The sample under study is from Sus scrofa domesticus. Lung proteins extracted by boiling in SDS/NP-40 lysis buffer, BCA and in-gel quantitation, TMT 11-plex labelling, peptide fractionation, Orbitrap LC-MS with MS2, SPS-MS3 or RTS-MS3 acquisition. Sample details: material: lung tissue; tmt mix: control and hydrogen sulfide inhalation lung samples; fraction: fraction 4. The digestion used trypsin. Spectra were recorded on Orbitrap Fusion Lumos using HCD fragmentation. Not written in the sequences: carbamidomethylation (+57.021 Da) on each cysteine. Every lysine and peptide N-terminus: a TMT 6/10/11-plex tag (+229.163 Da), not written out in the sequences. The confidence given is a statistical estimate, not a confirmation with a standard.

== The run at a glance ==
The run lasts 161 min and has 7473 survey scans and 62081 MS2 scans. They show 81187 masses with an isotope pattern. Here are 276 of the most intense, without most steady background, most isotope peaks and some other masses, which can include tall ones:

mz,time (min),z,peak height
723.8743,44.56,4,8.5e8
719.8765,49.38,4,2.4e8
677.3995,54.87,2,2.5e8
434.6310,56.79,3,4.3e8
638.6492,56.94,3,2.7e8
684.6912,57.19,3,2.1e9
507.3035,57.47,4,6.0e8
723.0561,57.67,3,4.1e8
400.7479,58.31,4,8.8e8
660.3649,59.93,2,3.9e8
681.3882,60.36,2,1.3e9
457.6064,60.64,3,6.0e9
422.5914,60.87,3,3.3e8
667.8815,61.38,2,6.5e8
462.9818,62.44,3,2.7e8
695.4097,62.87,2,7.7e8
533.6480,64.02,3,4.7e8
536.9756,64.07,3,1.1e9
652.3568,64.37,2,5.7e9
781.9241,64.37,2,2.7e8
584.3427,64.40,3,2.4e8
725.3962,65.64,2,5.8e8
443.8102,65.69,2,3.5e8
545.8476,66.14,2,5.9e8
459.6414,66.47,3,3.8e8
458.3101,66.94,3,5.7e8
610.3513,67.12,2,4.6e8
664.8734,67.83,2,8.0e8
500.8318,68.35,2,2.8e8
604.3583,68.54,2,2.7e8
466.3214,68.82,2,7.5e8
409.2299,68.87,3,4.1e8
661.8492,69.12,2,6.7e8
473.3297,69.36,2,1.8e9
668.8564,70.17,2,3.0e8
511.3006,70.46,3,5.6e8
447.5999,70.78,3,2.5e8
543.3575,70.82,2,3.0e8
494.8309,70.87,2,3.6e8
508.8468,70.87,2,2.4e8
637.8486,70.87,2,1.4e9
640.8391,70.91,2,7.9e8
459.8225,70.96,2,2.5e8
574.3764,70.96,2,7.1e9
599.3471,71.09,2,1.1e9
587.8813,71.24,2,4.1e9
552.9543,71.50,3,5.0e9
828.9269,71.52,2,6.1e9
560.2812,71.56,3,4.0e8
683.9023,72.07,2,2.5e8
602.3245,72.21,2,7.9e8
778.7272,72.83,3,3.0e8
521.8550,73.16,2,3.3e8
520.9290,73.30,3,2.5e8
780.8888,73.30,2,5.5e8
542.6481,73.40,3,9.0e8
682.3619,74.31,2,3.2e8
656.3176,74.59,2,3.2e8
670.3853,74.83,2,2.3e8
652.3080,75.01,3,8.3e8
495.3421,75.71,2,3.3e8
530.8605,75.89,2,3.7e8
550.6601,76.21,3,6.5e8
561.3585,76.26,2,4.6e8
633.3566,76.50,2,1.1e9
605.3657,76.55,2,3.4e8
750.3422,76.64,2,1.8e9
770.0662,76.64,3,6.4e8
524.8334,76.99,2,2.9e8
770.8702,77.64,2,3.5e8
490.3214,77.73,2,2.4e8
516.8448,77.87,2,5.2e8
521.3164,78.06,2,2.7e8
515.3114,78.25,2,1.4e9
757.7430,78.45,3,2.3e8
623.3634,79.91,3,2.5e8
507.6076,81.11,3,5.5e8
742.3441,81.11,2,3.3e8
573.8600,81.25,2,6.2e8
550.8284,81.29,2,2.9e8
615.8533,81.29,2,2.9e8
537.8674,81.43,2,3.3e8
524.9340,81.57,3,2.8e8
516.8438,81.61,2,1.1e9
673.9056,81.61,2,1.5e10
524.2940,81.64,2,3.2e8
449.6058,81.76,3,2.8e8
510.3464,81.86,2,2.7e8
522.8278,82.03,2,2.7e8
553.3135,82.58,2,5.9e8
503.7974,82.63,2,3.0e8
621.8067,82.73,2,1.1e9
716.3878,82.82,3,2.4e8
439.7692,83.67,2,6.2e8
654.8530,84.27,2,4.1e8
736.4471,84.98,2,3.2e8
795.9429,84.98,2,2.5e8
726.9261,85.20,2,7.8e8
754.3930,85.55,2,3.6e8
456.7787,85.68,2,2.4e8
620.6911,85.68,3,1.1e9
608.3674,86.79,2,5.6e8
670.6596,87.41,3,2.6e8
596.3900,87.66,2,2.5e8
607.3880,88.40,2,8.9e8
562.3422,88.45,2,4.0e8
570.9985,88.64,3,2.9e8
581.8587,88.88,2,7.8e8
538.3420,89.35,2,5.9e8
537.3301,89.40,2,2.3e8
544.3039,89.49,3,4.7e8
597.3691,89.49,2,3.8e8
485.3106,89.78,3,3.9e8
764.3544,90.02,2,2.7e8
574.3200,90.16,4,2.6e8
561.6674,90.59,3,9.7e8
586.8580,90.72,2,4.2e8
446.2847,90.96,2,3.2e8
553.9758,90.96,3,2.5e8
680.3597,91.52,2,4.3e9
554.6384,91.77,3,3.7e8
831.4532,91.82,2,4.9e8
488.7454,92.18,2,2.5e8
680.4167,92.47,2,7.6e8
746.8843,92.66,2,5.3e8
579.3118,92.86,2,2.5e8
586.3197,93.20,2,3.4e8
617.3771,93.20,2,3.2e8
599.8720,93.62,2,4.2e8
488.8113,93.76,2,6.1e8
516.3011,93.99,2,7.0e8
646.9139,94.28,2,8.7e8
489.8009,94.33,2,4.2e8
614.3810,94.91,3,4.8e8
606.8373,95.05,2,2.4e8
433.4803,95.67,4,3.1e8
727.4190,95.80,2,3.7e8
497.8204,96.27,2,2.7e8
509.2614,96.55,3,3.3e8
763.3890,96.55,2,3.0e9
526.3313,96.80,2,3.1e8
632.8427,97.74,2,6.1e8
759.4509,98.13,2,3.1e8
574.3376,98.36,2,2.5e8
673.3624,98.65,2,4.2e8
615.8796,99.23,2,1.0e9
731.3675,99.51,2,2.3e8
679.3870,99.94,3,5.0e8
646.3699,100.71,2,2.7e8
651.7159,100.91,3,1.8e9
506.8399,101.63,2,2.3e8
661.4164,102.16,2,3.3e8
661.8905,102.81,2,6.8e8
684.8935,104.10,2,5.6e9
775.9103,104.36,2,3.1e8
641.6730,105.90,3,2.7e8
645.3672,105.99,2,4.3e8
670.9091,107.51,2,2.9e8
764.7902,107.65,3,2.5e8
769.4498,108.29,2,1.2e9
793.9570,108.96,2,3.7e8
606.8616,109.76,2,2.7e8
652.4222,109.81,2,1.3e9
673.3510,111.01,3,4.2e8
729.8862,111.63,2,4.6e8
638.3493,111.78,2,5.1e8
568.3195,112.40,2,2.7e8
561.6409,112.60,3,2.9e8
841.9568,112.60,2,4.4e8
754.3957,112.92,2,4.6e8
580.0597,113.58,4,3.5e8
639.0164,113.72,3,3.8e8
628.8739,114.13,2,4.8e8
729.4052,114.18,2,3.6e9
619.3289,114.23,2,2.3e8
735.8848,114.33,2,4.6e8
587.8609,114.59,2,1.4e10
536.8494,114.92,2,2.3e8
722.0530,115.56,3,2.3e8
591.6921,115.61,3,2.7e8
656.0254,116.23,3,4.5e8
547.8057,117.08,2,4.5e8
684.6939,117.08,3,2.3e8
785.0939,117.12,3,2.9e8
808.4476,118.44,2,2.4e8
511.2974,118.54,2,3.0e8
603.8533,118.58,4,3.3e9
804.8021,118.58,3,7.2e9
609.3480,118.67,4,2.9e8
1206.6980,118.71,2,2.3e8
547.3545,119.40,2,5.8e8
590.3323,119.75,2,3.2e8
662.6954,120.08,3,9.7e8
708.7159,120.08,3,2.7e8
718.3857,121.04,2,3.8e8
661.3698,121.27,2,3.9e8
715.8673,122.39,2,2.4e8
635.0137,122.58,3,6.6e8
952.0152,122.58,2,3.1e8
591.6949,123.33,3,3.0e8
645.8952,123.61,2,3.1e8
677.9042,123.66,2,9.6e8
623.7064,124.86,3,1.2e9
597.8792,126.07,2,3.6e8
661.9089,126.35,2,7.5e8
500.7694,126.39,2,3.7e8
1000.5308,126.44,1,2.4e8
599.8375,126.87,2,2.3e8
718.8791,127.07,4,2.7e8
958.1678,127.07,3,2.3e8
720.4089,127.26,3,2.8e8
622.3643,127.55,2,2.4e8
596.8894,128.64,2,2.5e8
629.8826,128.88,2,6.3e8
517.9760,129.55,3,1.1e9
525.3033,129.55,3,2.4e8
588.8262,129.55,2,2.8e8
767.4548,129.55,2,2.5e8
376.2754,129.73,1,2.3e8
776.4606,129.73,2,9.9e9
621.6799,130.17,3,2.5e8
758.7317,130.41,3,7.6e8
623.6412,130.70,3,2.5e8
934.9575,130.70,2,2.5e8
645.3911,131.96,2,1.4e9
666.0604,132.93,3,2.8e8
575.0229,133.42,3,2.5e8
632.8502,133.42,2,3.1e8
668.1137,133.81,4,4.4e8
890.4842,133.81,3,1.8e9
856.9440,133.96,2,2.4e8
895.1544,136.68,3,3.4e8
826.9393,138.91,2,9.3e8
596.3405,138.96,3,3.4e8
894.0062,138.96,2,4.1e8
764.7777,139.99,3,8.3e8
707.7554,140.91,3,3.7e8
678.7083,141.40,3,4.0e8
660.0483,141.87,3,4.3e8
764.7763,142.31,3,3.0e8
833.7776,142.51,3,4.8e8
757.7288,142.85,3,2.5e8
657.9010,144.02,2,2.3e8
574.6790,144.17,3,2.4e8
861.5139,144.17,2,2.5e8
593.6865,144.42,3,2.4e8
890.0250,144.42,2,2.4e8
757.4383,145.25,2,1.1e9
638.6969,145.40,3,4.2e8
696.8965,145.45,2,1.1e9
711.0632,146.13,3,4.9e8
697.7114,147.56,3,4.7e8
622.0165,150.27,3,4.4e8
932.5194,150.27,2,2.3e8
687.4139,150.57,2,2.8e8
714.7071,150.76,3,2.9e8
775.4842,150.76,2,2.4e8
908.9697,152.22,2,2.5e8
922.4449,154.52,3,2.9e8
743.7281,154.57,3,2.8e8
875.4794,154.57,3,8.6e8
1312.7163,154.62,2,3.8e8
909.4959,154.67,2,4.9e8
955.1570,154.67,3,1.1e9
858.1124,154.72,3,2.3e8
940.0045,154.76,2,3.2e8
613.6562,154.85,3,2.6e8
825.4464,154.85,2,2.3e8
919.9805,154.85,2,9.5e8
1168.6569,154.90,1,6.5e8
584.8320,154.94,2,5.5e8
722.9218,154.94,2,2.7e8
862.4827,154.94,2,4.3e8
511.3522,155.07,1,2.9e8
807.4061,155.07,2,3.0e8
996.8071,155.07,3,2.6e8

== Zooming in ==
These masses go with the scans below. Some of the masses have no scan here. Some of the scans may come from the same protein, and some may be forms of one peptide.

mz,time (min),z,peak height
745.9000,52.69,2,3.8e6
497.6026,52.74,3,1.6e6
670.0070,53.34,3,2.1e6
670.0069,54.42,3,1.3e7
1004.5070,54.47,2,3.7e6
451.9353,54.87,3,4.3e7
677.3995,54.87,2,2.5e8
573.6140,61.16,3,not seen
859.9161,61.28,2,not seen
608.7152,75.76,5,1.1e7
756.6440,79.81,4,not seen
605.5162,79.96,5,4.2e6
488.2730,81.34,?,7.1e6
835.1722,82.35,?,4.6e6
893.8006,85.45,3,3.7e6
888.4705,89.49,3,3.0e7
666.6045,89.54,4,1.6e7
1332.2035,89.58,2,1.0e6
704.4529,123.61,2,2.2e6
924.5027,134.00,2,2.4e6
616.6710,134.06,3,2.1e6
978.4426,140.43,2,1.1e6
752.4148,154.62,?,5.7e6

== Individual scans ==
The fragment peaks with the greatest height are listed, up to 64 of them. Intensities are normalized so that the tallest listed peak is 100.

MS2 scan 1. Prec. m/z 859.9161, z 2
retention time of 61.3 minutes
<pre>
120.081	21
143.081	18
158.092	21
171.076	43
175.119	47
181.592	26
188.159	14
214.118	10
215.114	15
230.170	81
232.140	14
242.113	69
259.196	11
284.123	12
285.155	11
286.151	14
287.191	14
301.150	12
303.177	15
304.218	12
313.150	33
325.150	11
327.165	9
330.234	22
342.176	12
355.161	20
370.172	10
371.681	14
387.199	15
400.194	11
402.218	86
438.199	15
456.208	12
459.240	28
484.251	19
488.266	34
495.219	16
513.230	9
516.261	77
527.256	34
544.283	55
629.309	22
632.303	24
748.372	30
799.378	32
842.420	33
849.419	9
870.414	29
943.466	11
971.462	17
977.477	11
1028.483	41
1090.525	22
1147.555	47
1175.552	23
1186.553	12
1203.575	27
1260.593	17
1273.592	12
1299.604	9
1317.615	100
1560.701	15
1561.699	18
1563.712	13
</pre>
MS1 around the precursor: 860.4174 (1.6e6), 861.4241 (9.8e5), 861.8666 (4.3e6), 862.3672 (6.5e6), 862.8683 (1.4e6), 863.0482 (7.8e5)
Proposed sequence: GDGGP[+15.9949]P[+15.9949]GATGFP[+15.9949]GAAGR (moderate)
Ion assignments: immonium F (120.081), int. AA (143.081), y1-NH3 (158.092), int. GP[+15.9949] (171.076), y1 (175.119), y2-NH3 (215.114), whole tag (230.170), y2 (232.140), int. P[+15.9949]GA (242.113), a1 (259.196), int. GP[+15.9949]P[+15.9949] (284.123), y3-NH3 (286.151), b1 (287.191), y3 (303.177), int. P[+15.9949]GAA (313.150), int. P[+15.9949]P[+15.9949]GA (355.161), int. P[+15.9949]GAAG (370.172), b2 (402.218), int. P[+15.9949]P[+15.9949]GAT (456.208), b3 (459.240), a4 (488.266), int. P[+15.9949]P[+15.9949]GATG (513.230), b4 (516.261), y6-NH3 (527.256), y6 (544.283), b5 (629.309), y8 (748.372), b7 (799.378), a8 (842.420), y9 (849.419), b8 (870.414), a9 (943.466), b9 (971.462), y11 (977.477), b10 (1028.483), y12 (1090.525), a11 (1147.555), b11 (1175.552), y13-NH3 (1186.553), y13 (1203.575), y14 (1260.593), y15-H2O (1299.604), y15 (1317.615)

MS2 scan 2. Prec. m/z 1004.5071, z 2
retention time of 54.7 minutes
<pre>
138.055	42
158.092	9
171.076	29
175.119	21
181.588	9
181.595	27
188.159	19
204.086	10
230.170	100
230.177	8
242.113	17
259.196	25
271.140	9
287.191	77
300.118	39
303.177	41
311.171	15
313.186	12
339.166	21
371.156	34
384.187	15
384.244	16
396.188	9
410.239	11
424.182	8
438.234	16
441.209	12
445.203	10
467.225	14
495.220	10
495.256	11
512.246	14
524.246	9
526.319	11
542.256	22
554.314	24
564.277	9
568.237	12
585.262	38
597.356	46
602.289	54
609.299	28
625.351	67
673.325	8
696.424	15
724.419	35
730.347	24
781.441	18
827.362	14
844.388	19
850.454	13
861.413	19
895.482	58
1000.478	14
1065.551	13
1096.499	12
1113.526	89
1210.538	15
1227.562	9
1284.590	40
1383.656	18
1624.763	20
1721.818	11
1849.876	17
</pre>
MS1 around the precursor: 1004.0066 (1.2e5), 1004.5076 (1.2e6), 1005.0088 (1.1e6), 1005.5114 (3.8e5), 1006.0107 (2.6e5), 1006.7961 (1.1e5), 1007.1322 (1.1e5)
Proposed sequence: GPP[+15.9949]GAVGNP[+15.9949]GVNGAP[+15.9949]GEAGR (moderate)
Ion assignments: y1-NH3 (158.092), int. P[+15.9949]G (171.076), y1 (175.119), whole tag (230.170), int. P[+15.9949]GA (242.113), a1 (259.196), int. VGN (271.140), b1 (287.191), int. P[+15.9949]GE (300.118), y3 (303.177), int. PP[+15.9949]GA (339.166), int. AP[+15.9949]GE (371.156), int. VGNP[+15.9949] (384.187), b2 (384.244), int. PP[+15.9949]GAV (438.234), int. P[+15.9949]GVNG (441.209), int. PP[+15.9949]GAVG (495.256), int. P[+15.9949]GAVGN (512.246), a4 (526.319), b4 (554.314), y6-NH3 (585.262), a5 (597.356), y6 (602.289), b5 (625.351), y7 (673.325), a6 (696.424), b6 (724.419), y8 (730.347), b7 (781.441), y9-NH3 (827.362), y9 (844.388), y19^2 (861.413), b8 (895.482), y11 (1000.478), b10 (1065.551), y12-NH3 (1096.499), y12 (1113.526), y13-NH3 (1210.538), y13 (1227.562), y14 (1284.590), y15 (1383.656), y18 (1624.763), y19 (1721.818)

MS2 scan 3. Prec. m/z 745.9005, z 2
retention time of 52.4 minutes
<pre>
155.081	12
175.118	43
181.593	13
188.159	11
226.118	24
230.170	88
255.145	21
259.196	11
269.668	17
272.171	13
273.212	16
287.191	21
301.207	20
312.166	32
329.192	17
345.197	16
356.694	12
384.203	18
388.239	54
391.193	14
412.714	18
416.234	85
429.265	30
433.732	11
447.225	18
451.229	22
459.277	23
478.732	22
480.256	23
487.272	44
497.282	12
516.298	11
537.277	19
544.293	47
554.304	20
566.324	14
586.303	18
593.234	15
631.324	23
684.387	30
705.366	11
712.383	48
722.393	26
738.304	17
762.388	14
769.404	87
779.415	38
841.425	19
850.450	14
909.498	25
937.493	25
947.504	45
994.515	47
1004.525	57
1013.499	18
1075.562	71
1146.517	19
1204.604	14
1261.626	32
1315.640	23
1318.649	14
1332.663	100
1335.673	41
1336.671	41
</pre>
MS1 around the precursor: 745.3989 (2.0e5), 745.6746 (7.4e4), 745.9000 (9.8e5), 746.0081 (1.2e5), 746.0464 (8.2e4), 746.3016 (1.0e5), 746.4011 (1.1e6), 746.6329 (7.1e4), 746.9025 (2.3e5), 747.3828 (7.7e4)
Proposed sequence: GEAGPAGPAGPAGPR (very strong)
Ion assignments: int. GP (155.081), y1 (175.118), int. AGP (226.118), whole tag (230.170), y2-NH3 (255.145), a1 (259.196), y2 (272.171), b1 (287.191), y3-NH3 (312.166), y3 (329.192), a2 (388.239), b2 (416.234), int. PAGPAG (451.229), a3 (459.277), y5-NH3 (480.256), b3 (487.272), y5 (497.282), a4 (516.298), y6-NH3 (537.277), b4 (544.293), y6 (554.304), a6 (684.387), y8-NH3 (705.366), b6 (712.383), y8 (722.393), y9-NH3 (762.388), b7 (769.404), y9 (779.415), y10 (850.450), a9 (909.498), b9 (937.493), y11 (947.504), b10 (994.515), y12 (1004.525), y13 (1075.562), y14 (1204.604)

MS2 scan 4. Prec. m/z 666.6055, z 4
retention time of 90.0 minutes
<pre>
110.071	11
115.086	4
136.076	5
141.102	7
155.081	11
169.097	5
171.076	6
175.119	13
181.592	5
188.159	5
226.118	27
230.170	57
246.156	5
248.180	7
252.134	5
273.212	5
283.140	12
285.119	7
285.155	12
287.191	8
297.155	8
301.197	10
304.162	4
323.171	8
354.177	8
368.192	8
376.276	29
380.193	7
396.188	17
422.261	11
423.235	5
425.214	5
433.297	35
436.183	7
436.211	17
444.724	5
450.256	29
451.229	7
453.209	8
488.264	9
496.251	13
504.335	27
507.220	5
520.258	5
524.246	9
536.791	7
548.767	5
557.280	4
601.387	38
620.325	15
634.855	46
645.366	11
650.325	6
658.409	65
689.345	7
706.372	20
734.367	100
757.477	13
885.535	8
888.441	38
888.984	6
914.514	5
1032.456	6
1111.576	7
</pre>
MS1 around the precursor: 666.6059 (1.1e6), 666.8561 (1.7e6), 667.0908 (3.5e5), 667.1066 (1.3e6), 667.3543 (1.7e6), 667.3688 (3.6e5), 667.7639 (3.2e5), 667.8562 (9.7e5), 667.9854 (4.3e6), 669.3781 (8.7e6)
Proposed sequence: GYP[+15.9949]GNPGPAGAAGAP[+15.9949]GPQGAVGPAGK (very weak)
Ion assignments: immonium Y (136.076), int. PA-CO (141.102), int. PG (155.081), int. PA (169.097), int. P[+15.9949]G (171.076), int. PQ (226.118), whole tag (230.170), int. PGP (252.134), int. GPQ (283.140), int. P[+15.9949]GN (285.119), int. GAVG (285.155), b1 (287.191), int. PAGA (297.155), y4^2 (301.197), int. PGPA (323.171), int. PQGA (354.177), int. PAGAA (368.192), y1 (376.276), int. PGPAG (380.193), int. P[+15.9949]GPQ (396.188), a2 (422.261), int. PAGAAG (425.214), y2 (433.297), b2 (450.256), int. PGPAGA (451.229), int. P[+15.9949]GPQG (453.209), y3 (504.335), int. P[+15.9949]GPQGA (524.246), y4 (601.387), b4 (620.325), y5 (658.409), a5 (706.372), b5 (734.367), y6 (757.477), y8 (885.535), b7 (888.441)

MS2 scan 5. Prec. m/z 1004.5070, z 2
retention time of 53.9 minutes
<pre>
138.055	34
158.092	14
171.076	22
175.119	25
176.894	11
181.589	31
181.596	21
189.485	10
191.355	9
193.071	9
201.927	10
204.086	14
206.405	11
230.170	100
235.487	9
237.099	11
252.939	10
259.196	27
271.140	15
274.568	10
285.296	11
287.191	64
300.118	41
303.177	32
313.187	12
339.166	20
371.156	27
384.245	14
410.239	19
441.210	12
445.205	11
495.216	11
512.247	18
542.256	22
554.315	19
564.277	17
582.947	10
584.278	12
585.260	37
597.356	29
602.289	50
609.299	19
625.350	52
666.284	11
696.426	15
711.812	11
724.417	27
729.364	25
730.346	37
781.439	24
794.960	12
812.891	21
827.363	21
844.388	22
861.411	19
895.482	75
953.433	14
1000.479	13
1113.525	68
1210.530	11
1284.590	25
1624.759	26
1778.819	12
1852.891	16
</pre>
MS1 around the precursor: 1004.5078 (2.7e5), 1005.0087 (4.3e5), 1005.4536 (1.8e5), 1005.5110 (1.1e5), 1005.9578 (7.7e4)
Proposed sequence: GPP[+15.9949]GAVGNP[+15.9949]GVNGAP[+15.9949]GEAGR (moderate)
Ion assignments: y1-NH3 (158.092), int. P[+15.9949]G (171.076), y1 (175.119), whole tag (230.170), a1 (259.196), int. VGN (271.140), b1 (287.191), int. P[+15.9949]GE (300.118), y3 (303.177), int. PP[+15.9949]GA (339.166), int. AP[+15.9949]GE (371.156), b2 (384.245), int. P[+15.9949]GVNG (441.210), int. P[+15.9949]GAVGN (512.247), b4 (554.315), y6-H2O (584.278), y6-NH3 (585.260), a5 (597.356), y6 (602.289), b5 (625.350), a6 (696.426), b6 (724.417), y8 (730.346), b7 (781.439), y18^2 (812.891), y9-NH3 (827.363), y9 (844.388), y19^2 (861.411), b8 (895.482), y11 (1000.479), y12 (1113.525), y14 (1284.590), y18 (1624.759)

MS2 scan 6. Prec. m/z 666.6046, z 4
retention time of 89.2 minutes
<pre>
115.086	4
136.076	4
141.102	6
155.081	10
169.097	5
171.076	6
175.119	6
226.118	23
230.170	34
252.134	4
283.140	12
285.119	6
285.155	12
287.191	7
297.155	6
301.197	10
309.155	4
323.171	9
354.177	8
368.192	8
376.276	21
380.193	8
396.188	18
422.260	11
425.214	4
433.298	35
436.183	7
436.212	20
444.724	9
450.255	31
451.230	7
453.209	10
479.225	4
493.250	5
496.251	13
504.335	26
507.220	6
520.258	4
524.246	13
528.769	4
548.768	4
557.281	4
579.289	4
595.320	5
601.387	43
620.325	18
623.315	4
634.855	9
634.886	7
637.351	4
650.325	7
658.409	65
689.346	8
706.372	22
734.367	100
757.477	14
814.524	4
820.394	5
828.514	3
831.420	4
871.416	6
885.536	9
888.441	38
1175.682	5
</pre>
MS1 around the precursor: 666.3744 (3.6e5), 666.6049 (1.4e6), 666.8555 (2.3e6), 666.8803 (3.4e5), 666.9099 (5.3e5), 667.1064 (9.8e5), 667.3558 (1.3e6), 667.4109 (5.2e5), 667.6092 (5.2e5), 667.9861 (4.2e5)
Proposed sequence: GYP[+15.9949]GNPGPAGAAGAP[+15.9949]GPQGAVGPAGK (moderate)
Ion assignments: immonium Y (136.076), int. PA-CO (141.102), int. PG (155.081), int. PA (169.097), int. P[+15.9949]G (171.076), int. PQ (226.118), whole tag (230.170), int. PGP (252.134), int. GPQ (283.140), int. P[+15.9949]GN (285.119), int. GAVG (285.155), b1 (287.191), int. PAGA (297.155), y4^2 (301.197), int. PGPA (323.171), int. PQGA (354.177), int. PAGAA (368.192), y1 (376.276), int. PGPAG (380.193), int. P[+15.9949]GPQ (396.188), a2 (422.260), int. PAGAAG (425.214), y2 (433.298), b2 (450.255), int. PGPAGA (451.230), int. P[+15.9949]GPQG (453.209), y3 (504.335), int. P[+15.9949]GPQGA (524.246), y4 (601.387), b4 (620.325), y5 (658.409), a5 (706.372), b5 (734.367), y6 (757.477), y7 (828.514), b6 (831.420), b7-NH3 (871.416), y8 (885.536), b7 (888.441)

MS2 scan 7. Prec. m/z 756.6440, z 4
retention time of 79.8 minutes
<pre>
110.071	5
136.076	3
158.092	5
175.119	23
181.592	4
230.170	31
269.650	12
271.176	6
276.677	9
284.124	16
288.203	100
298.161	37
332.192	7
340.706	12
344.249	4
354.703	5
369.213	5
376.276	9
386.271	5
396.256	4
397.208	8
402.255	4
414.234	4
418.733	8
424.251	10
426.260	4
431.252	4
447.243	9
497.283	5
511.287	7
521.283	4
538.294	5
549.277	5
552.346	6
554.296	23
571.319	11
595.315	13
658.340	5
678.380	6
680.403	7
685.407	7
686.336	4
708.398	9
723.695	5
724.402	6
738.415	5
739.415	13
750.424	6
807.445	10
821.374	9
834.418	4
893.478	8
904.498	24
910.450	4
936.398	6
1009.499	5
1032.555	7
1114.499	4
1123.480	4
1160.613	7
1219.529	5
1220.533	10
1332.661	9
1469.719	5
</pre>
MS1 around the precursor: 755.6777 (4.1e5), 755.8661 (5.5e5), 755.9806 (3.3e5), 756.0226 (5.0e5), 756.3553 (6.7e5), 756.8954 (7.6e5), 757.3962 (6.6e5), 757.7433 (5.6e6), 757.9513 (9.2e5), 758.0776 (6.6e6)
Proposed sequence: GHNGLQGLP[+15.9949]GLAGHHGDQGAPGPVGPAGPR (moderate)
Ion assignments: immonium H (110.071), y1-NH3 (158.092), y1 (175.119), whole tag (230.170), b3^2 (269.650), b4^2 (298.161), b5^2 (354.703), a2 (396.256), b6^2 (418.733), b2 (424.251), b7^2 (447.243), y5 (497.283), b3 (538.294), int. P[+15.9949]GLAGH (549.277), b4 (595.315), a5 (680.403), b5 (708.398), y8 (750.424), y9 (807.445), b7 (893.478), y10 (904.498), y22^2 (1009.499), y12 (1032.555), y13 (1160.613), y15 (1332.661), y16 (1469.719)

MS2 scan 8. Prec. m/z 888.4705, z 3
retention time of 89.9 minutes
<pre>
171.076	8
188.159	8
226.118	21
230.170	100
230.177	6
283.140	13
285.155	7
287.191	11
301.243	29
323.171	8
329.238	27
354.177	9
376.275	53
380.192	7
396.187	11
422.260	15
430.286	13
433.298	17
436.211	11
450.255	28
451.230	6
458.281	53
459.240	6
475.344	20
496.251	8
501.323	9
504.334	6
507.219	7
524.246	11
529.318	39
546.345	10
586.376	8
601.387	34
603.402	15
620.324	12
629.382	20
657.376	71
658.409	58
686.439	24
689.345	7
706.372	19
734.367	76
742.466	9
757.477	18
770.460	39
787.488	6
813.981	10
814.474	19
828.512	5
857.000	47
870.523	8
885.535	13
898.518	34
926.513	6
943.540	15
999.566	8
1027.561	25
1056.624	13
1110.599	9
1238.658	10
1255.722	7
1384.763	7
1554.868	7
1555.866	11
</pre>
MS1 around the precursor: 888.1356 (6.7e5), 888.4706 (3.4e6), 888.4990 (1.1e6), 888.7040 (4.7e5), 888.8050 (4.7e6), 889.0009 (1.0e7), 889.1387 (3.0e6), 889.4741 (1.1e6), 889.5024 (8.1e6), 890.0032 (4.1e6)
Proposed sequence: GYP[+15.9949]GNP[+15.9949]GPAGAAGAPGPQGAVGPAGK (very weak) / GYP[+15.9949]GNPGPAGAAGAP[+15.9949]GPQGAVGPAGK (very weak)
Localization is not certain.
Ion assignments for the leading candidate: int. GPA (226.118), whole tag (230.170), int. GPQ (283.140), int. GAVG (285.155), b1 (287.191), int. APGP (323.171), int. PQGA (354.177), y1 (376.275), int. PGPQ (380.192), int. P[+15.9949]GPAG (396.187), a2 (422.260), y2 (433.298), b2 (450.255), y3 (504.334), y4 (601.387), b4 (620.324), y5 (658.409), a5 (706.372), b5 (734.367), y6 (757.477), y7 (828.512), y8 (885.535)

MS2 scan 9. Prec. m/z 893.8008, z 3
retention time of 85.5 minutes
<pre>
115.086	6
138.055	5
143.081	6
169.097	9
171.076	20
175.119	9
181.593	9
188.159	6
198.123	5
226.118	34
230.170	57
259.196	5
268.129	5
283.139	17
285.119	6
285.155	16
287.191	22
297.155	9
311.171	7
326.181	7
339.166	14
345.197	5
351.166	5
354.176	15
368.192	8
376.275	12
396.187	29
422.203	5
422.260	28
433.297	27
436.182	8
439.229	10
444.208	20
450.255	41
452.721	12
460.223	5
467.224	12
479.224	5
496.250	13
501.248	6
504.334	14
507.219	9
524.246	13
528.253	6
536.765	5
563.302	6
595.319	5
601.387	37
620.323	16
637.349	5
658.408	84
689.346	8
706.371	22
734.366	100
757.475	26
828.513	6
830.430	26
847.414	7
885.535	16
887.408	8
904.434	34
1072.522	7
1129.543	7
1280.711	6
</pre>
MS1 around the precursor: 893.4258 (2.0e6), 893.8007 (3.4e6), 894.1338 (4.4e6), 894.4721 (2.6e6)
Proposed sequence: GYP[+15.9949]GNP[+15.9949]GPAGAAGAP[+15.9949]GPQGAVGPAGK (moderate)
Ion assignments: int. AA-CO (115.086), int. AA (143.081), int. PA (169.097), int. P[+15.9949]G (171.076), int. PQ-CO (198.123), int. PQ (226.118), whole tag (230.170), a1 (259.196), int. P[+15.9949]GP (268.129), int. GPQ (283.139), int. P[+15.9949]GN (285.119), int. GAVG (285.155), b1 (287.191), int. PAGA (297.155), int. P[+15.9949]GPA (339.166), int. PQGA (354.176), int. PAGAA (368.192), y1 (376.275), int. P[+15.9949]GPQ (396.187), a2 (422.260), y2 (433.297), b2 (450.255), int. P[+15.9949]GPAGA (467.224), y3 (504.334), int. P[+15.9949]GPQGA (524.246), b3 (563.302), y4 (601.387), b4 (620.323), y5 (658.408), a5 (706.371), b5 (734.366), y6 (757.475), y7 (828.513), b6 (847.414), y8 (885.535), b7-NH3 (887.408), b7 (904.434), b9 (1072.522), b10 (1129.543), y12 (1280.711)

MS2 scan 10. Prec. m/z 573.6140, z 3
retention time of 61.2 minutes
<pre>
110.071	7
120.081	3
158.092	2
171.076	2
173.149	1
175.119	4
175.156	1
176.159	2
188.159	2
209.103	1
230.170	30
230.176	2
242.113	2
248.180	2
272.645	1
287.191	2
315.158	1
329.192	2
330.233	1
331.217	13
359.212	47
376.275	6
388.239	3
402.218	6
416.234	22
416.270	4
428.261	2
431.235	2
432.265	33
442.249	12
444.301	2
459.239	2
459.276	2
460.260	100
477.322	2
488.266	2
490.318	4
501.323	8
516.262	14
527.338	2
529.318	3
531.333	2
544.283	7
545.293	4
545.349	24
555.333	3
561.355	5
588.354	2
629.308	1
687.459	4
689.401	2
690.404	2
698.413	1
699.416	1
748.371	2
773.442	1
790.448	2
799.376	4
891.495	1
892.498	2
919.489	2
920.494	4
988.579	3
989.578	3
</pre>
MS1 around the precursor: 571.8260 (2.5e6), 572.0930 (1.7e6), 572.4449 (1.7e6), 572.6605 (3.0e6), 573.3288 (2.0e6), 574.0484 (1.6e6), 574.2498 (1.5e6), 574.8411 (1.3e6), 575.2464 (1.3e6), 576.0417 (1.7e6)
Proposed sequence: GDGGP[+15.9949]P[+15.9949]GATGFP[+15.9949]GAAGR (weak)
Ion assignments: immonium F (120.081), y1-NH3 (158.092), y1 (175.119), whole tag (230.170), y6^2 (272.645), b1 (287.191), b2 (402.218), y5 (431.235), b3 (459.239), a4 (488.266), b4 (516.262), y6 (544.283), b5 (629.308), y8 (748.371), b7 (799.376)

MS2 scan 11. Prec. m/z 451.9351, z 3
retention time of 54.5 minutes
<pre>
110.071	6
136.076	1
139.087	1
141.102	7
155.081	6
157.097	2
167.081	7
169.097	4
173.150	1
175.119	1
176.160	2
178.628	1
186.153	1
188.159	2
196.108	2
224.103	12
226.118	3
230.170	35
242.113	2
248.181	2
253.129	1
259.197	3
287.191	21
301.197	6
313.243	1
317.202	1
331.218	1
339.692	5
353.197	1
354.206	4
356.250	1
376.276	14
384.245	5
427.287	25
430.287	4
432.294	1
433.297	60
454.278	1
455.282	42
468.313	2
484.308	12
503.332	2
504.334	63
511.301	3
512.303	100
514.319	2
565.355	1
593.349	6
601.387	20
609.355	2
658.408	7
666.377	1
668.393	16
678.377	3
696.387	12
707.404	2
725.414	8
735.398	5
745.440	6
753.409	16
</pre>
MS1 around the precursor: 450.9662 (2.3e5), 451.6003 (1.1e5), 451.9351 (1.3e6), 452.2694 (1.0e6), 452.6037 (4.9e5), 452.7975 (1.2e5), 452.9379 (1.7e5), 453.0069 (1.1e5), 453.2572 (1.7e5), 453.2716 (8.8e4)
Proposed sequence: GPAGPSGPAGK (very strong)
Ion assignments: int. PA-CO (141.102), int. GP (155.081), int. PA (169.097), int. GPS-H2O (224.103), int. PAG (226.118), whole tag (230.170), int. GPS (242.113), a1 (259.197), b1 (287.191), y4^2 (301.197), a2 (356.250), y1 (376.276), b2 (384.245), a3 (427.287), y2 (433.297), b3 (455.282), a4 (484.308), y3 (504.334), b4 (512.303), y4 (601.387), b5 (609.355), y5 (658.408), a6 (668.393), b6-H2O (678.377), b6 (696.387), a7 (725.414), b7-H2O (735.398), y6 (745.440), b7 (753.409)

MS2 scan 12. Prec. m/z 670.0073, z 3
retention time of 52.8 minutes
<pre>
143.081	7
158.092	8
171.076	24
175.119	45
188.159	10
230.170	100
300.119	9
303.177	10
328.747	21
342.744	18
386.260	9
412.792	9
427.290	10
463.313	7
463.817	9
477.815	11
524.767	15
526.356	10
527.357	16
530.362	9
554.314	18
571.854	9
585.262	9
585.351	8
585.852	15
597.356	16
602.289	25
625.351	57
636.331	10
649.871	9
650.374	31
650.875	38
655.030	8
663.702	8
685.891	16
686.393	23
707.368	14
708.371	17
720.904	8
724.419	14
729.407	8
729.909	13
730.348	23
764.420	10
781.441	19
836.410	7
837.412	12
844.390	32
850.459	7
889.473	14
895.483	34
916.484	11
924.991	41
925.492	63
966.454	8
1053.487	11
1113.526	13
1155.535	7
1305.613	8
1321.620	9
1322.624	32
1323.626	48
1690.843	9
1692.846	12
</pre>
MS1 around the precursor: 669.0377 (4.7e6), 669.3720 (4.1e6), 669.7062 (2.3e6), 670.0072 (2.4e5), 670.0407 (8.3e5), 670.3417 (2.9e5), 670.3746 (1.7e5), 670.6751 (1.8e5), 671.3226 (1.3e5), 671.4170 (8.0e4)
Proposed sequence: GPP[+15.9949]GAVGNP[+15.9949]GVNGAP[+15.9949]GEAGR (moderate)
Ion assignments: y1-NH3 (158.092), y1 (175.119), whole tag (230.170), int. P[+15.9949]GE (300.119), y3 (303.177), b4 (554.314), y6-NH3 (585.262), a5 (597.356), y6 (602.289), b5 (625.351), b6 (724.419), y8 (730.348), b7 (781.441), y9 (844.390), b8 (895.483), y12 (1113.526)

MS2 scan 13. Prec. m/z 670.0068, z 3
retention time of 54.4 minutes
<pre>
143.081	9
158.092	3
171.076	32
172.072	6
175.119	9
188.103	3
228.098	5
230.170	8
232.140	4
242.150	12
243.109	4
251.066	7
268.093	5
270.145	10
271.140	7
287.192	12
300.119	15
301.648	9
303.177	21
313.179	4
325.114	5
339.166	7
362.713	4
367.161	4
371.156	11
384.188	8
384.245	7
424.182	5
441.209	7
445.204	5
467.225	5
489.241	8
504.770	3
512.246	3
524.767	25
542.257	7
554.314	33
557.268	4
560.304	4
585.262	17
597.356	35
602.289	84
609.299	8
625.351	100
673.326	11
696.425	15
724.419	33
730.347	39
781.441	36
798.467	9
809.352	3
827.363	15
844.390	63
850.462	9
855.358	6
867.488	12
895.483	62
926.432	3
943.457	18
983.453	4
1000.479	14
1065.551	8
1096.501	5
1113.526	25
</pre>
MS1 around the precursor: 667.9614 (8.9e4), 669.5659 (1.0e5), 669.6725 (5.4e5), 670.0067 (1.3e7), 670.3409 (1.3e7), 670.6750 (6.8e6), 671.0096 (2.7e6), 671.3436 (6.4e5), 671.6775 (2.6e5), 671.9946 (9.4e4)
Proposed sequence: GPP[+15.9949]GAVGNP[+15.9949]GVNGAP[+15.9949]GEAGR (moderate)
Ion assignments: int. P[+15.9949]G-CO (143.081), y1-NH3 (158.092), int. P[+15.9949]G (171.076), int. GN (172.072), y1 (175.119), int. NP[+15.9949] (228.098), whole tag (230.170), y2 (232.140), int. NGA (243.109), int. P[+15.9949]GV (270.145), int. VGN (271.140), b1 (287.192), int. P[+15.9949]GE (300.119), y6^2 (301.648), y3 (303.177), int. PP[+15.9949]GA (339.166), int. AP[+15.9949]GE (371.156), int. VGNP[+15.9949] (384.188), b2 (384.245), int. P[+15.9949]GVNG (441.209), y5 (489.241), int. P[+15.9949]GAVGN (512.246), y18^3 (542.257), b4 (554.314), y12^2 (557.268), y6-NH3 (585.262), a5 (597.356), y6 (602.289), b5 (625.351), y7 (673.326), a6 (696.425), b6 (724.419), y8 (730.347), b7 (781.441), y9-NH3 (827.363), y9 (844.390), a8 (867.488), b8 (895.483), y10-NH3 (926.432), y10 (943.457), y11-NH3 (983.453), y11 (1000.479), b10 (1065.551), y12-NH3 (1096.501), y12 (1113.526)

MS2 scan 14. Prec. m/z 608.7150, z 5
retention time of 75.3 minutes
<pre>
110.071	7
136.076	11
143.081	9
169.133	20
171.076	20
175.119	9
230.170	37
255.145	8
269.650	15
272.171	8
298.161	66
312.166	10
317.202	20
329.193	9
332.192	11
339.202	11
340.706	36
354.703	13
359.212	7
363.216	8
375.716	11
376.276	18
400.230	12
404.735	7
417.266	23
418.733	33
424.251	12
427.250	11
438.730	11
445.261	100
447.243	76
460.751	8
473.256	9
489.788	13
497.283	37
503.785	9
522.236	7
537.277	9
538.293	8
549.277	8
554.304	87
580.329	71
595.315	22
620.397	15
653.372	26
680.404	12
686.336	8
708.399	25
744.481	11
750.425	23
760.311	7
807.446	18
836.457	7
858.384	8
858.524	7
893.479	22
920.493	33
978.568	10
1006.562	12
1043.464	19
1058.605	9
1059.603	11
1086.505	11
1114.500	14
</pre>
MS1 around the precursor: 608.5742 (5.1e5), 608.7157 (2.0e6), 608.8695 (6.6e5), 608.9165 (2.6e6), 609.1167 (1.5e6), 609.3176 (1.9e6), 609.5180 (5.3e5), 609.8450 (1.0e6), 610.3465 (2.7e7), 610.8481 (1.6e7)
Proposed sequence: GHNGLQGLP[+15.9949]GLAGHHGDQGAP[+15.9949]GPVGPAGPR (moderate)
Ion assignments: immonium H (110.071), int. P[+15.9949]G-CO (143.081), int. P[+15.9949]G (171.076), y1 (175.119), whole tag (230.170), y2-NH3 (255.145), b3^2 (269.650), y2 (272.171), b4^2 (298.161), y3-NH3 (312.166), y3 (329.193), b5^2 (354.703), y8^2 (375.716), y4 (400.230), b6^2 (418.733), b2 (424.251), b7-NH3^2 (438.730), b7^2 (447.243), y10^2 (460.751), y5 (497.283), b8^2 (503.785), y6-NH3 (537.277), b3 (538.293), int. P[+15.9949]GLAGH (549.277), y6 (554.304), b4 (595.315), y7 (653.372), a5 (680.404), b5 (708.399), y8 (750.425), y9 (807.446), b6 (836.457), b7 (893.479), y10 (920.493), a8 (978.568), b8 (1006.562)

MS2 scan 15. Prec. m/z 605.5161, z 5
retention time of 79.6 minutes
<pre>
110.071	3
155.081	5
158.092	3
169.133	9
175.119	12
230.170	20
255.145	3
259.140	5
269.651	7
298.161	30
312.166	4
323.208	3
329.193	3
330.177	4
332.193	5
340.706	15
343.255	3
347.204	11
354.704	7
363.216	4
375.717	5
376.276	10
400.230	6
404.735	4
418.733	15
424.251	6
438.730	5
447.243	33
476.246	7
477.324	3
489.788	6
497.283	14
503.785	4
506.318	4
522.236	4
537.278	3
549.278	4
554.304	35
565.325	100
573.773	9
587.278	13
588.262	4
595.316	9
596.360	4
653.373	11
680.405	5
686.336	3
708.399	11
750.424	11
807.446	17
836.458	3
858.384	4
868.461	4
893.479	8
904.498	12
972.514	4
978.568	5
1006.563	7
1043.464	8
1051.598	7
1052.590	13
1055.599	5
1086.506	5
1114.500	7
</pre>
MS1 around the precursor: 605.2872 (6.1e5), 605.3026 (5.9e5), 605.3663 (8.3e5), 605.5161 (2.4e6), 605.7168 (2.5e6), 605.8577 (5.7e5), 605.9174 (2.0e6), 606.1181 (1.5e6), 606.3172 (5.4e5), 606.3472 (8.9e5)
Proposed sequence: GHNGLQGLP[+15.9949]GLAGHHGDQGAPGPVGPAGPR (moderate)
Ion assignments: immonium H (110.071), int. PG (155.081), y1-NH3 (158.092), y1 (175.119), whole tag (230.170), y2-NH3 (255.145), b3^2 (269.651), b4^2 (298.161), y3-NH3 (312.166), y3 (329.193), b5^2 (354.704), y8^2 (375.717), y4 (400.230), b6^2 (418.733), b2 (424.251), b7-NH3^2 (438.730), b7^2 (447.243), y5 (497.283), b8^2 (503.785), y6-NH3 (537.278), int. P[+15.9949]GLAGH (549.278), y6 (554.304), b4 (595.316), y7 (653.373), a5 (680.405), b5 (708.399), y8 (750.424), y9 (807.446), b6 (836.458), b7 (893.479), y10 (904.498), a8 (978.568), b8 (1006.563)

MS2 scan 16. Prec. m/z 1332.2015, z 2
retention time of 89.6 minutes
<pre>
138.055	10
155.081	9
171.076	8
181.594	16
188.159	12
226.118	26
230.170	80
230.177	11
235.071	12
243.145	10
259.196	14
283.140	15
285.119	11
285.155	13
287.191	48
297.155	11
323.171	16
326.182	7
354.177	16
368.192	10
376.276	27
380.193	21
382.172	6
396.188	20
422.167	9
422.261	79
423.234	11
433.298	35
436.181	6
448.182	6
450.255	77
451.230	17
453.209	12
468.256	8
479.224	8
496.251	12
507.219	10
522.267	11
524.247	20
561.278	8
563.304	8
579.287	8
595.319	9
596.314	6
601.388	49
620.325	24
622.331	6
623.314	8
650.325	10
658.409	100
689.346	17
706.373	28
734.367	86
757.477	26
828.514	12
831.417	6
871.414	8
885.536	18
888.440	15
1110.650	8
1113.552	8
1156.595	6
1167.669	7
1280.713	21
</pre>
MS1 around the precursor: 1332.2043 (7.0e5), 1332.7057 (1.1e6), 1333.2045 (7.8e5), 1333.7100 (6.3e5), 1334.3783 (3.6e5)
Proposed sequence: GYP[+15.9949]GNPGPAGAAGAP[+15.9949]GPQGAVGPAGK (strong)
Ion assignments: int. PG (155.081), int. P[+15.9949]G (171.076), int. PQ (226.118), whole tag (230.170), a1 (259.196), int. GPQ (283.140), int. P[+15.9949]GN (285.119), int. GAVG (285.155), b1 (287.191), int. PAGA (297.155), int. PGPA (323.171), int. PQGA (354.177), int. PAGAA (368.192), y1 (376.276), int. PGPAG (380.193), int. P[+15.9949]GNP (382.172), int. P[+15.9949]GPQ (396.188), a2 (422.261), y2 (433.298), int. YP[+15.9949]GN (448.182), b2 (450.255), int. PGPAGA (451.230), int. P[+15.9949]GPQG (453.209), int. P[+15.9949]GPQGA (524.247), b3 (563.304), y4 (601.388), b4 (620.325), y5 (658.409), a5 (706.373), b5 (734.367), y6 (757.477), y7 (828.514), b6 (831.417), b7-NH3 (871.414), y8 (885.536), b7 (888.440), y10 (1110.650), b10 (1113.552), y11 (1167.669), y12 (1280.713)

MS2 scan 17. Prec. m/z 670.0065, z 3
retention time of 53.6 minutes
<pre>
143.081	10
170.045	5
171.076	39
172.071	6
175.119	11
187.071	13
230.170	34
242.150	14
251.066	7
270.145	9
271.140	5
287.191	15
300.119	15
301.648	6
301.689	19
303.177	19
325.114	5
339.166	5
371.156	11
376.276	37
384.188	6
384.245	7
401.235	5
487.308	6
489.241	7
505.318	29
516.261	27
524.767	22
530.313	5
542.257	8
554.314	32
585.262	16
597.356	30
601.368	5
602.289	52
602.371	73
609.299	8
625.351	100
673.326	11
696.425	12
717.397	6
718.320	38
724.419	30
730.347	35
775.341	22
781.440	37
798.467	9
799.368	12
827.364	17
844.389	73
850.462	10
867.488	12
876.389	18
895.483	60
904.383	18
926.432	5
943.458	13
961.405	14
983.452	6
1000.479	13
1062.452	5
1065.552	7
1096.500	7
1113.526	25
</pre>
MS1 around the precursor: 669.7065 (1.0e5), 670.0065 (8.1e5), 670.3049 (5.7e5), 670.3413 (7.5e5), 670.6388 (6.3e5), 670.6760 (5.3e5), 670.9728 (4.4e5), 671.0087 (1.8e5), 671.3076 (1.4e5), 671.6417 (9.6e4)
Proposed sequence: GPP[+15.9949]GAVGNP[+15.9949]GVNGAP[+15.9949]GEAGR (moderate)
Ion assignments: int. P[+15.9949]G-CO (143.081), int. P[+15.9949]G (171.076), int. GN (172.071), y1 (175.119), int. GE (187.071), whole tag (230.170), int. P[+15.9949]GV (270.145), int. VGN (271.140), b1 (287.191), int. P[+15.9949]GE (300.119), y6^2 (301.648), y3 (303.177), int. PP[+15.9949]GA (339.166), int. AP[+15.9949]GE (371.156), int. VGNP[+15.9949] (384.188), b2 (384.245), y5 (489.241), y18^3 (542.257), b4 (554.314), y6-NH3 (585.262), a5 (597.356), y6 (602.289), b5 (625.351), y7 (673.326), a6 (696.425), b6 (724.419), y8 (730.347), b7 (781.440), y9-NH3 (827.364), y9 (844.389), a8 (867.488), b8 (895.483), y10-NH3 (926.432), y10 (943.458), y11-NH3 (983.452), y11 (1000.479), b10 (1065.552), y12-NH3 (1096.500), y12 (1113.526)

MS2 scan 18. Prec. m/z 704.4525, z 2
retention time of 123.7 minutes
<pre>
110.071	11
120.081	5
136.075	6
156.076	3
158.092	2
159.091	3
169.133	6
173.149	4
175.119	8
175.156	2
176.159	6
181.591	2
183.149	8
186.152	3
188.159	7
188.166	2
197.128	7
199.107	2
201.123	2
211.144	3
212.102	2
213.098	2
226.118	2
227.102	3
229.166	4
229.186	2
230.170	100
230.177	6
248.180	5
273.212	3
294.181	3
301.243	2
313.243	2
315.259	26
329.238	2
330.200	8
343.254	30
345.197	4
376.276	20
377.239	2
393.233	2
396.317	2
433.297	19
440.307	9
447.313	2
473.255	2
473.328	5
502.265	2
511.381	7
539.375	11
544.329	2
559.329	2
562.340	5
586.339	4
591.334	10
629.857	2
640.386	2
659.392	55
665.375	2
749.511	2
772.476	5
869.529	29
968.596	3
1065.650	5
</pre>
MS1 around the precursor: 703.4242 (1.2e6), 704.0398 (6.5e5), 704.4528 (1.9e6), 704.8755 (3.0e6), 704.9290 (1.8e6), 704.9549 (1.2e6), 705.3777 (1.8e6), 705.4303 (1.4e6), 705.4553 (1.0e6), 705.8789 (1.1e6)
Proposed sequence: LPVPLPEGK (very strong)
Ion assignments: int. PV-CO (169.133), int. PL-CO (183.149), int. PV (197.128), int. PE-CO (199.107), int. PL (211.144), int. PE (227.102), whole tag (230.170), int. PVP (294.181), a1 (315.259), y4^2 (330.200), b1 (343.254), y1 (376.276), y2 (433.297), b2 (440.307), a3 (511.381), b3 (539.375), y3-H2O (544.329), y3 (562.340), y4 (659.392), b5 (749.511), y5 (772.476), y6 (869.529), y7 (968.596), y8 (1065.650)

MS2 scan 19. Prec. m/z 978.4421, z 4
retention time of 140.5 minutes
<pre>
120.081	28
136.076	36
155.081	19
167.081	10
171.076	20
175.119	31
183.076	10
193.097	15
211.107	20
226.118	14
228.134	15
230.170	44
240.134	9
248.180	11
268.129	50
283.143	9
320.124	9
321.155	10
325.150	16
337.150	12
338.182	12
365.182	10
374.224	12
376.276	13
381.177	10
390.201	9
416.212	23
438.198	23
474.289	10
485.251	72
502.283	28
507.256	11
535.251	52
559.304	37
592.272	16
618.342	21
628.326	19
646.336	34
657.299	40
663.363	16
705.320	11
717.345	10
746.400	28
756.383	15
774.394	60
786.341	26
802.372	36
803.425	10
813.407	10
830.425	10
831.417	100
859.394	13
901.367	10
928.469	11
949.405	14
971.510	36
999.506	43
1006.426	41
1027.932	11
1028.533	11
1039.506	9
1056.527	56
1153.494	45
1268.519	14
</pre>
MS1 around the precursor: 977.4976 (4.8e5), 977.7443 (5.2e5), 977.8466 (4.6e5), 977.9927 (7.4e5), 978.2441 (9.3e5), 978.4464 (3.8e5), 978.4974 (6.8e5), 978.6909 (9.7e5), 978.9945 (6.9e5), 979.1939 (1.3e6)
Proposed sequence: no confident match

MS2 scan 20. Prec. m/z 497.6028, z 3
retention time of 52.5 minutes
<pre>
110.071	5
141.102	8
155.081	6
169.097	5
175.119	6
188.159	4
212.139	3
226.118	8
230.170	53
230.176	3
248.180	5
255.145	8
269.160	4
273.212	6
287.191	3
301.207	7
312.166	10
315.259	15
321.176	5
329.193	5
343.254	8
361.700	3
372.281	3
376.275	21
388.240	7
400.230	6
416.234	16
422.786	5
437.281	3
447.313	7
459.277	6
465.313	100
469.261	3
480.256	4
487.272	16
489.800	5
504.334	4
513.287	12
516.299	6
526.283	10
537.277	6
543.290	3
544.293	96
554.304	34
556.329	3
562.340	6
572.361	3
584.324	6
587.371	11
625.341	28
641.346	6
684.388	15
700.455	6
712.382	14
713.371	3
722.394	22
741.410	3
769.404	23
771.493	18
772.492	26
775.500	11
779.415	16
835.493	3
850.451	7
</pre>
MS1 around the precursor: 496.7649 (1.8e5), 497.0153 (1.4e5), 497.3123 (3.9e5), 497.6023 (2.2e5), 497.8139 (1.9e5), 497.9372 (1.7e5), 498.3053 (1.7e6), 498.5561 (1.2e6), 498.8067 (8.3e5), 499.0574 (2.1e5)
Same neutral mass as scan 3, at another charge and at about the same time. Shared peaks include that scan's b6, b7, y1, y3, y6, y8, y9 and y10.
Proposed sequence: GEAGPAGPAGPAGPR (very strong)
Ion assignments: int. PA-CO (141.102), int. GP (155.081), int. PA (169.097), y1 (175.119), int. AGP (226.118), whole tag (230.170), y2-NH3 (255.145), b1 (287.191), y3-NH3 (312.166), y3 (329.193), y8^2 (361.700), a2 (388.240), y4 (400.230), b2 (416.234), a3 (459.277), b3-H2O (469.261), y5-NH3 (480.256), b3 (487.272), a4 (516.299), b4-H2O (526.283), y6-NH3 (537.277), b4 (544.293), y6 (554.304), y7 (625.341), b5 (641.346), a6 (684.388), b6 (712.382), y8 (722.394), a7 (741.410), b7 (769.404), y9 (779.415), y10 (850.451)

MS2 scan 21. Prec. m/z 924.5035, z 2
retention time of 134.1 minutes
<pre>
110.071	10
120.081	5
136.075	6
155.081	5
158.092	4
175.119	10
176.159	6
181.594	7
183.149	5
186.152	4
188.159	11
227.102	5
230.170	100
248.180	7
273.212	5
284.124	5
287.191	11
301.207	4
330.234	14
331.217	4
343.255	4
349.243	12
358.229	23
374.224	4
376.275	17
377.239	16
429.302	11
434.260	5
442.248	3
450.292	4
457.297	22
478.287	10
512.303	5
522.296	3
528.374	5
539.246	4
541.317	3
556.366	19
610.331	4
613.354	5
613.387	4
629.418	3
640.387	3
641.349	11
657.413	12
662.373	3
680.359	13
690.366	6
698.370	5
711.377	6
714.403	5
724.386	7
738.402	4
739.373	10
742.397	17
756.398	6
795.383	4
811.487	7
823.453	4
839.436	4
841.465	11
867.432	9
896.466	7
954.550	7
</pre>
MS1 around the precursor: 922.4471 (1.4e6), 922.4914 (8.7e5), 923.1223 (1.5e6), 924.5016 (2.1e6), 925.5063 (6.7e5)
Proposed sequence: FTYTVLVDGCSK (very strong)
Ion assignments: immonium F (120.081), immonium Y (136.075), whole tag (230.170), a1 (349.243), y1 (376.275), b1 (377.239), a2 (450.292), b2 (478.287), a3 (613.354), b3 (641.349), y4 (680.359), a4 (714.403), b4-H2O (724.386), b4 (742.397), y5 (795.383), b5-H2O (823.453), b5 (841.465), b6 (954.550)

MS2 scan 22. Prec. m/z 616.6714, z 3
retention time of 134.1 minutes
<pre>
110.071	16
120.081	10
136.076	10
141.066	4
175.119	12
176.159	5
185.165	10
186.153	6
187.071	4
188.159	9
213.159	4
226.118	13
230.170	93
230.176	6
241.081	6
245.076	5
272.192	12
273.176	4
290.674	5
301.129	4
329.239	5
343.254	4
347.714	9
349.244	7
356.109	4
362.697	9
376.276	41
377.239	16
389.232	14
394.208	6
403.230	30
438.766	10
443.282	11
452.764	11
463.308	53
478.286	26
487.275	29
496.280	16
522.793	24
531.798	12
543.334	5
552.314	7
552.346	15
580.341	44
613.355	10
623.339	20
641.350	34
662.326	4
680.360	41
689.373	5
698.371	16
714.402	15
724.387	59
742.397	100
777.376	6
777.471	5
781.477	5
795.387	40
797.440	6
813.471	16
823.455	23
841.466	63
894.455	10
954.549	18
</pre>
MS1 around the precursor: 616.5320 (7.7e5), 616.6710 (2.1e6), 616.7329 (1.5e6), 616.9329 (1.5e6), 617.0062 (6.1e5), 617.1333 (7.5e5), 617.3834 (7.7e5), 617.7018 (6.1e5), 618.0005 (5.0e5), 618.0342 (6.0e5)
The same neutral mass as scan 21, in a different charge state and at about the same time. The peaks in common include that scan's b2, b3, b4, b5, b6, y1, y4 and y5.
Proposed sequence: FTYTVLVDGCSK (very strong)
Ion assignments: immonium F (120.081), immonium Y (136.076), int. VL-CO (185.165), int. VL (213.159), whole tag (230.170), a1 (349.244), y1 (376.276), b1 (377.239), y2 (463.308), b2 (478.286), a3 (613.355), y3 (623.339), b3 (641.350), y4 (680.360), a4 (714.402), b4-H2O (724.387), b4 (742.397), y5-H2O (777.376), y5 (795.387), a5 (813.471), b5-H2O (823.455), b5 (841.466), y6 (894.455), b6 (954.549)

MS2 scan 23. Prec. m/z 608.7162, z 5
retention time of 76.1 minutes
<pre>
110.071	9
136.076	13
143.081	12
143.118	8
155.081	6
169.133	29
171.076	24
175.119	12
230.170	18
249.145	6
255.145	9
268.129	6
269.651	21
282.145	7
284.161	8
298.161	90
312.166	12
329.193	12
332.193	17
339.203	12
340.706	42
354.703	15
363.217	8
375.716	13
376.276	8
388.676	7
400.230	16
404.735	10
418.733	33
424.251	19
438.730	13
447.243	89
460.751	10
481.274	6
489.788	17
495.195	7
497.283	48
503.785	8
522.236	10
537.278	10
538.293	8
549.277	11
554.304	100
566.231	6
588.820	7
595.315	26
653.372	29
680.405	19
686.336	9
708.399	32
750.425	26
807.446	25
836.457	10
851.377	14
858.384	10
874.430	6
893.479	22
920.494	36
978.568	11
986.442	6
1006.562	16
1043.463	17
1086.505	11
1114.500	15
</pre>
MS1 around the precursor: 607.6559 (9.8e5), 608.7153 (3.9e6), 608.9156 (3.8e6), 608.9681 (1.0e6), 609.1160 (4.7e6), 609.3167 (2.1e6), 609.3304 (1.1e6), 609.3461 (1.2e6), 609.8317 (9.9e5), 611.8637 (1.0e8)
Proposed sequence: GHNGLQGLP[+15.9949]GLAGHHGDQGAP[+15.9949]GPVGPAGPR (moderate)
Ion assignments: immonium H (110.071), int. P[+15.9949]G-CO (143.081), int. GP (155.081), int. P[+15.9949]G (171.076), y1 (175.119), whole tag (230.170), y5^2 (249.145), y2-NH3 (255.145), int. P[+15.9949]GP (268.129), b3^2 (269.651), int. GLP[+15.9949] (284.161), b4^2 (298.161), y3-NH3 (312.166), y3 (329.193), b5^2 (354.703), y8^2 (375.716), y4 (400.230), b6^2 (418.733), b2 (424.251), b7-NH3^2 (438.730), b7^2 (447.243), y10^2 (460.751), y5 (497.283), b8^2 (503.785), y6-NH3 (537.278), b3 (538.293), int. P[+15.9949]GLAGH (549.277), y6 (554.304), b10^2 (588.820), b4 (595.315), y7 (653.372), a5 (680.405), b5 (708.399), y8 (750.425), y9 (807.446), b6 (836.457), b7 (893.479), y10 (920.494), a8 (978.568), b8 (1006.562)

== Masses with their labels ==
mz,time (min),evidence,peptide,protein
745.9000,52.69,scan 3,GEAGPAGPAGPAGPR,COL1A2
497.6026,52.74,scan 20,GEAGPAGPAGPAGPR,COL1A2
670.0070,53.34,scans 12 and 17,GPP[+15.9949]GAVGNP[+15.9949]GVNGAP[+15.9949]GEAGR (uncertain),"COL1A2, if the peptide is right"
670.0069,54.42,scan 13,GPP[+15.9949]GAVGNP[+15.9949]GVNGAP[+15.9949]GEAGR (uncertain),"COL1A2, if the peptide is right"
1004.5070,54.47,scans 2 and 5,GPP[+15.9949]GAVGNP[+15.9949]GVNGAP[+15.9949]GEAGR (uncertain),"COL1A2, if the peptide is right"
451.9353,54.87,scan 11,GPAGPSGPAGK,COL1A2
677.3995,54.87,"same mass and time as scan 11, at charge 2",GPAGPSGPAGK,COL1A2
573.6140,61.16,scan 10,GDGGP[+15.9949]P[+15.9949]GATGFP[+15.9949]GAAGR (only a guess),"COL1A2, if the peptide is right"
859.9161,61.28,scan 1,GDGGP[+15.9949]P[+15.9949]GATGFP[+15.9949]GAAGR (uncertain),"COL1A2, if the peptide is right"
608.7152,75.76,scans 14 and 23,GHNGLQGLP[+15.9949]GLAGHHGDQGAP[+15.9949]GPVGPAGPR (uncertain),"COL1A2, if the peptide is right"
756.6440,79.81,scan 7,GHNGLQGLP[+15.9949]GLAGHHGDQGAPGPVGPAGPR (uncertain),"COL1A2, if the peptide is right"
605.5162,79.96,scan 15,GHNGLQGLP[+15.9949]GLAGHHGDQGAPGPVGPAGPR (uncertain),"COL1A2, if the peptide is right"
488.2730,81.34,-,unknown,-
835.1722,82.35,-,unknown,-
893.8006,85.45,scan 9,GYP[+15.9949]GNP[+15.9949]GPAGAAGAP[+15.9949]GPQGAVGPAGK (uncertain),"COL1A2, if the peptide is right"
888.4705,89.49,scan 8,GYP[+15.9949]GNP[+15.9949]GPAGAAGAPGPQGAVGPAGK (only a guess),"COL1A2, if the peptide is right"
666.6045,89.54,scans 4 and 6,GYP[+15.9949]GNPGPAGAAGAP[+15.9949]GPQGAVGPAGK (uncertain),"COL1A2, if the peptide is right"
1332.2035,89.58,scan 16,GYP[+15.9949]GNPGPAGAAGAP[+15.9949]GPQGAVGPAGK,COL1A2
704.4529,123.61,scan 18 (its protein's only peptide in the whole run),LPVPLPEGK,VRK2 (rests on one peptide)
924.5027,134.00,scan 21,FTYTVLVDGCSK,COL1A2
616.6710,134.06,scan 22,FTYTVLVDGCSK,COL1A2
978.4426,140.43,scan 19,unknown,-
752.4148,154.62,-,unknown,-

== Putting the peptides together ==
- Scans 3, 11, 16, 20, 21 and 22: 4 peptides of Alpha2 chain of type I collagen (COL1A2, A0A1S7J1Y9). These scans cover residues 694-708, 949-974, 1054-1064 and 1308-1319 of its 1366 residues. Scans 1, 2, 4, 5, 6, 7, 8, 9, 10, 12, 13, 14, 15, 17 and 23 may belong here too.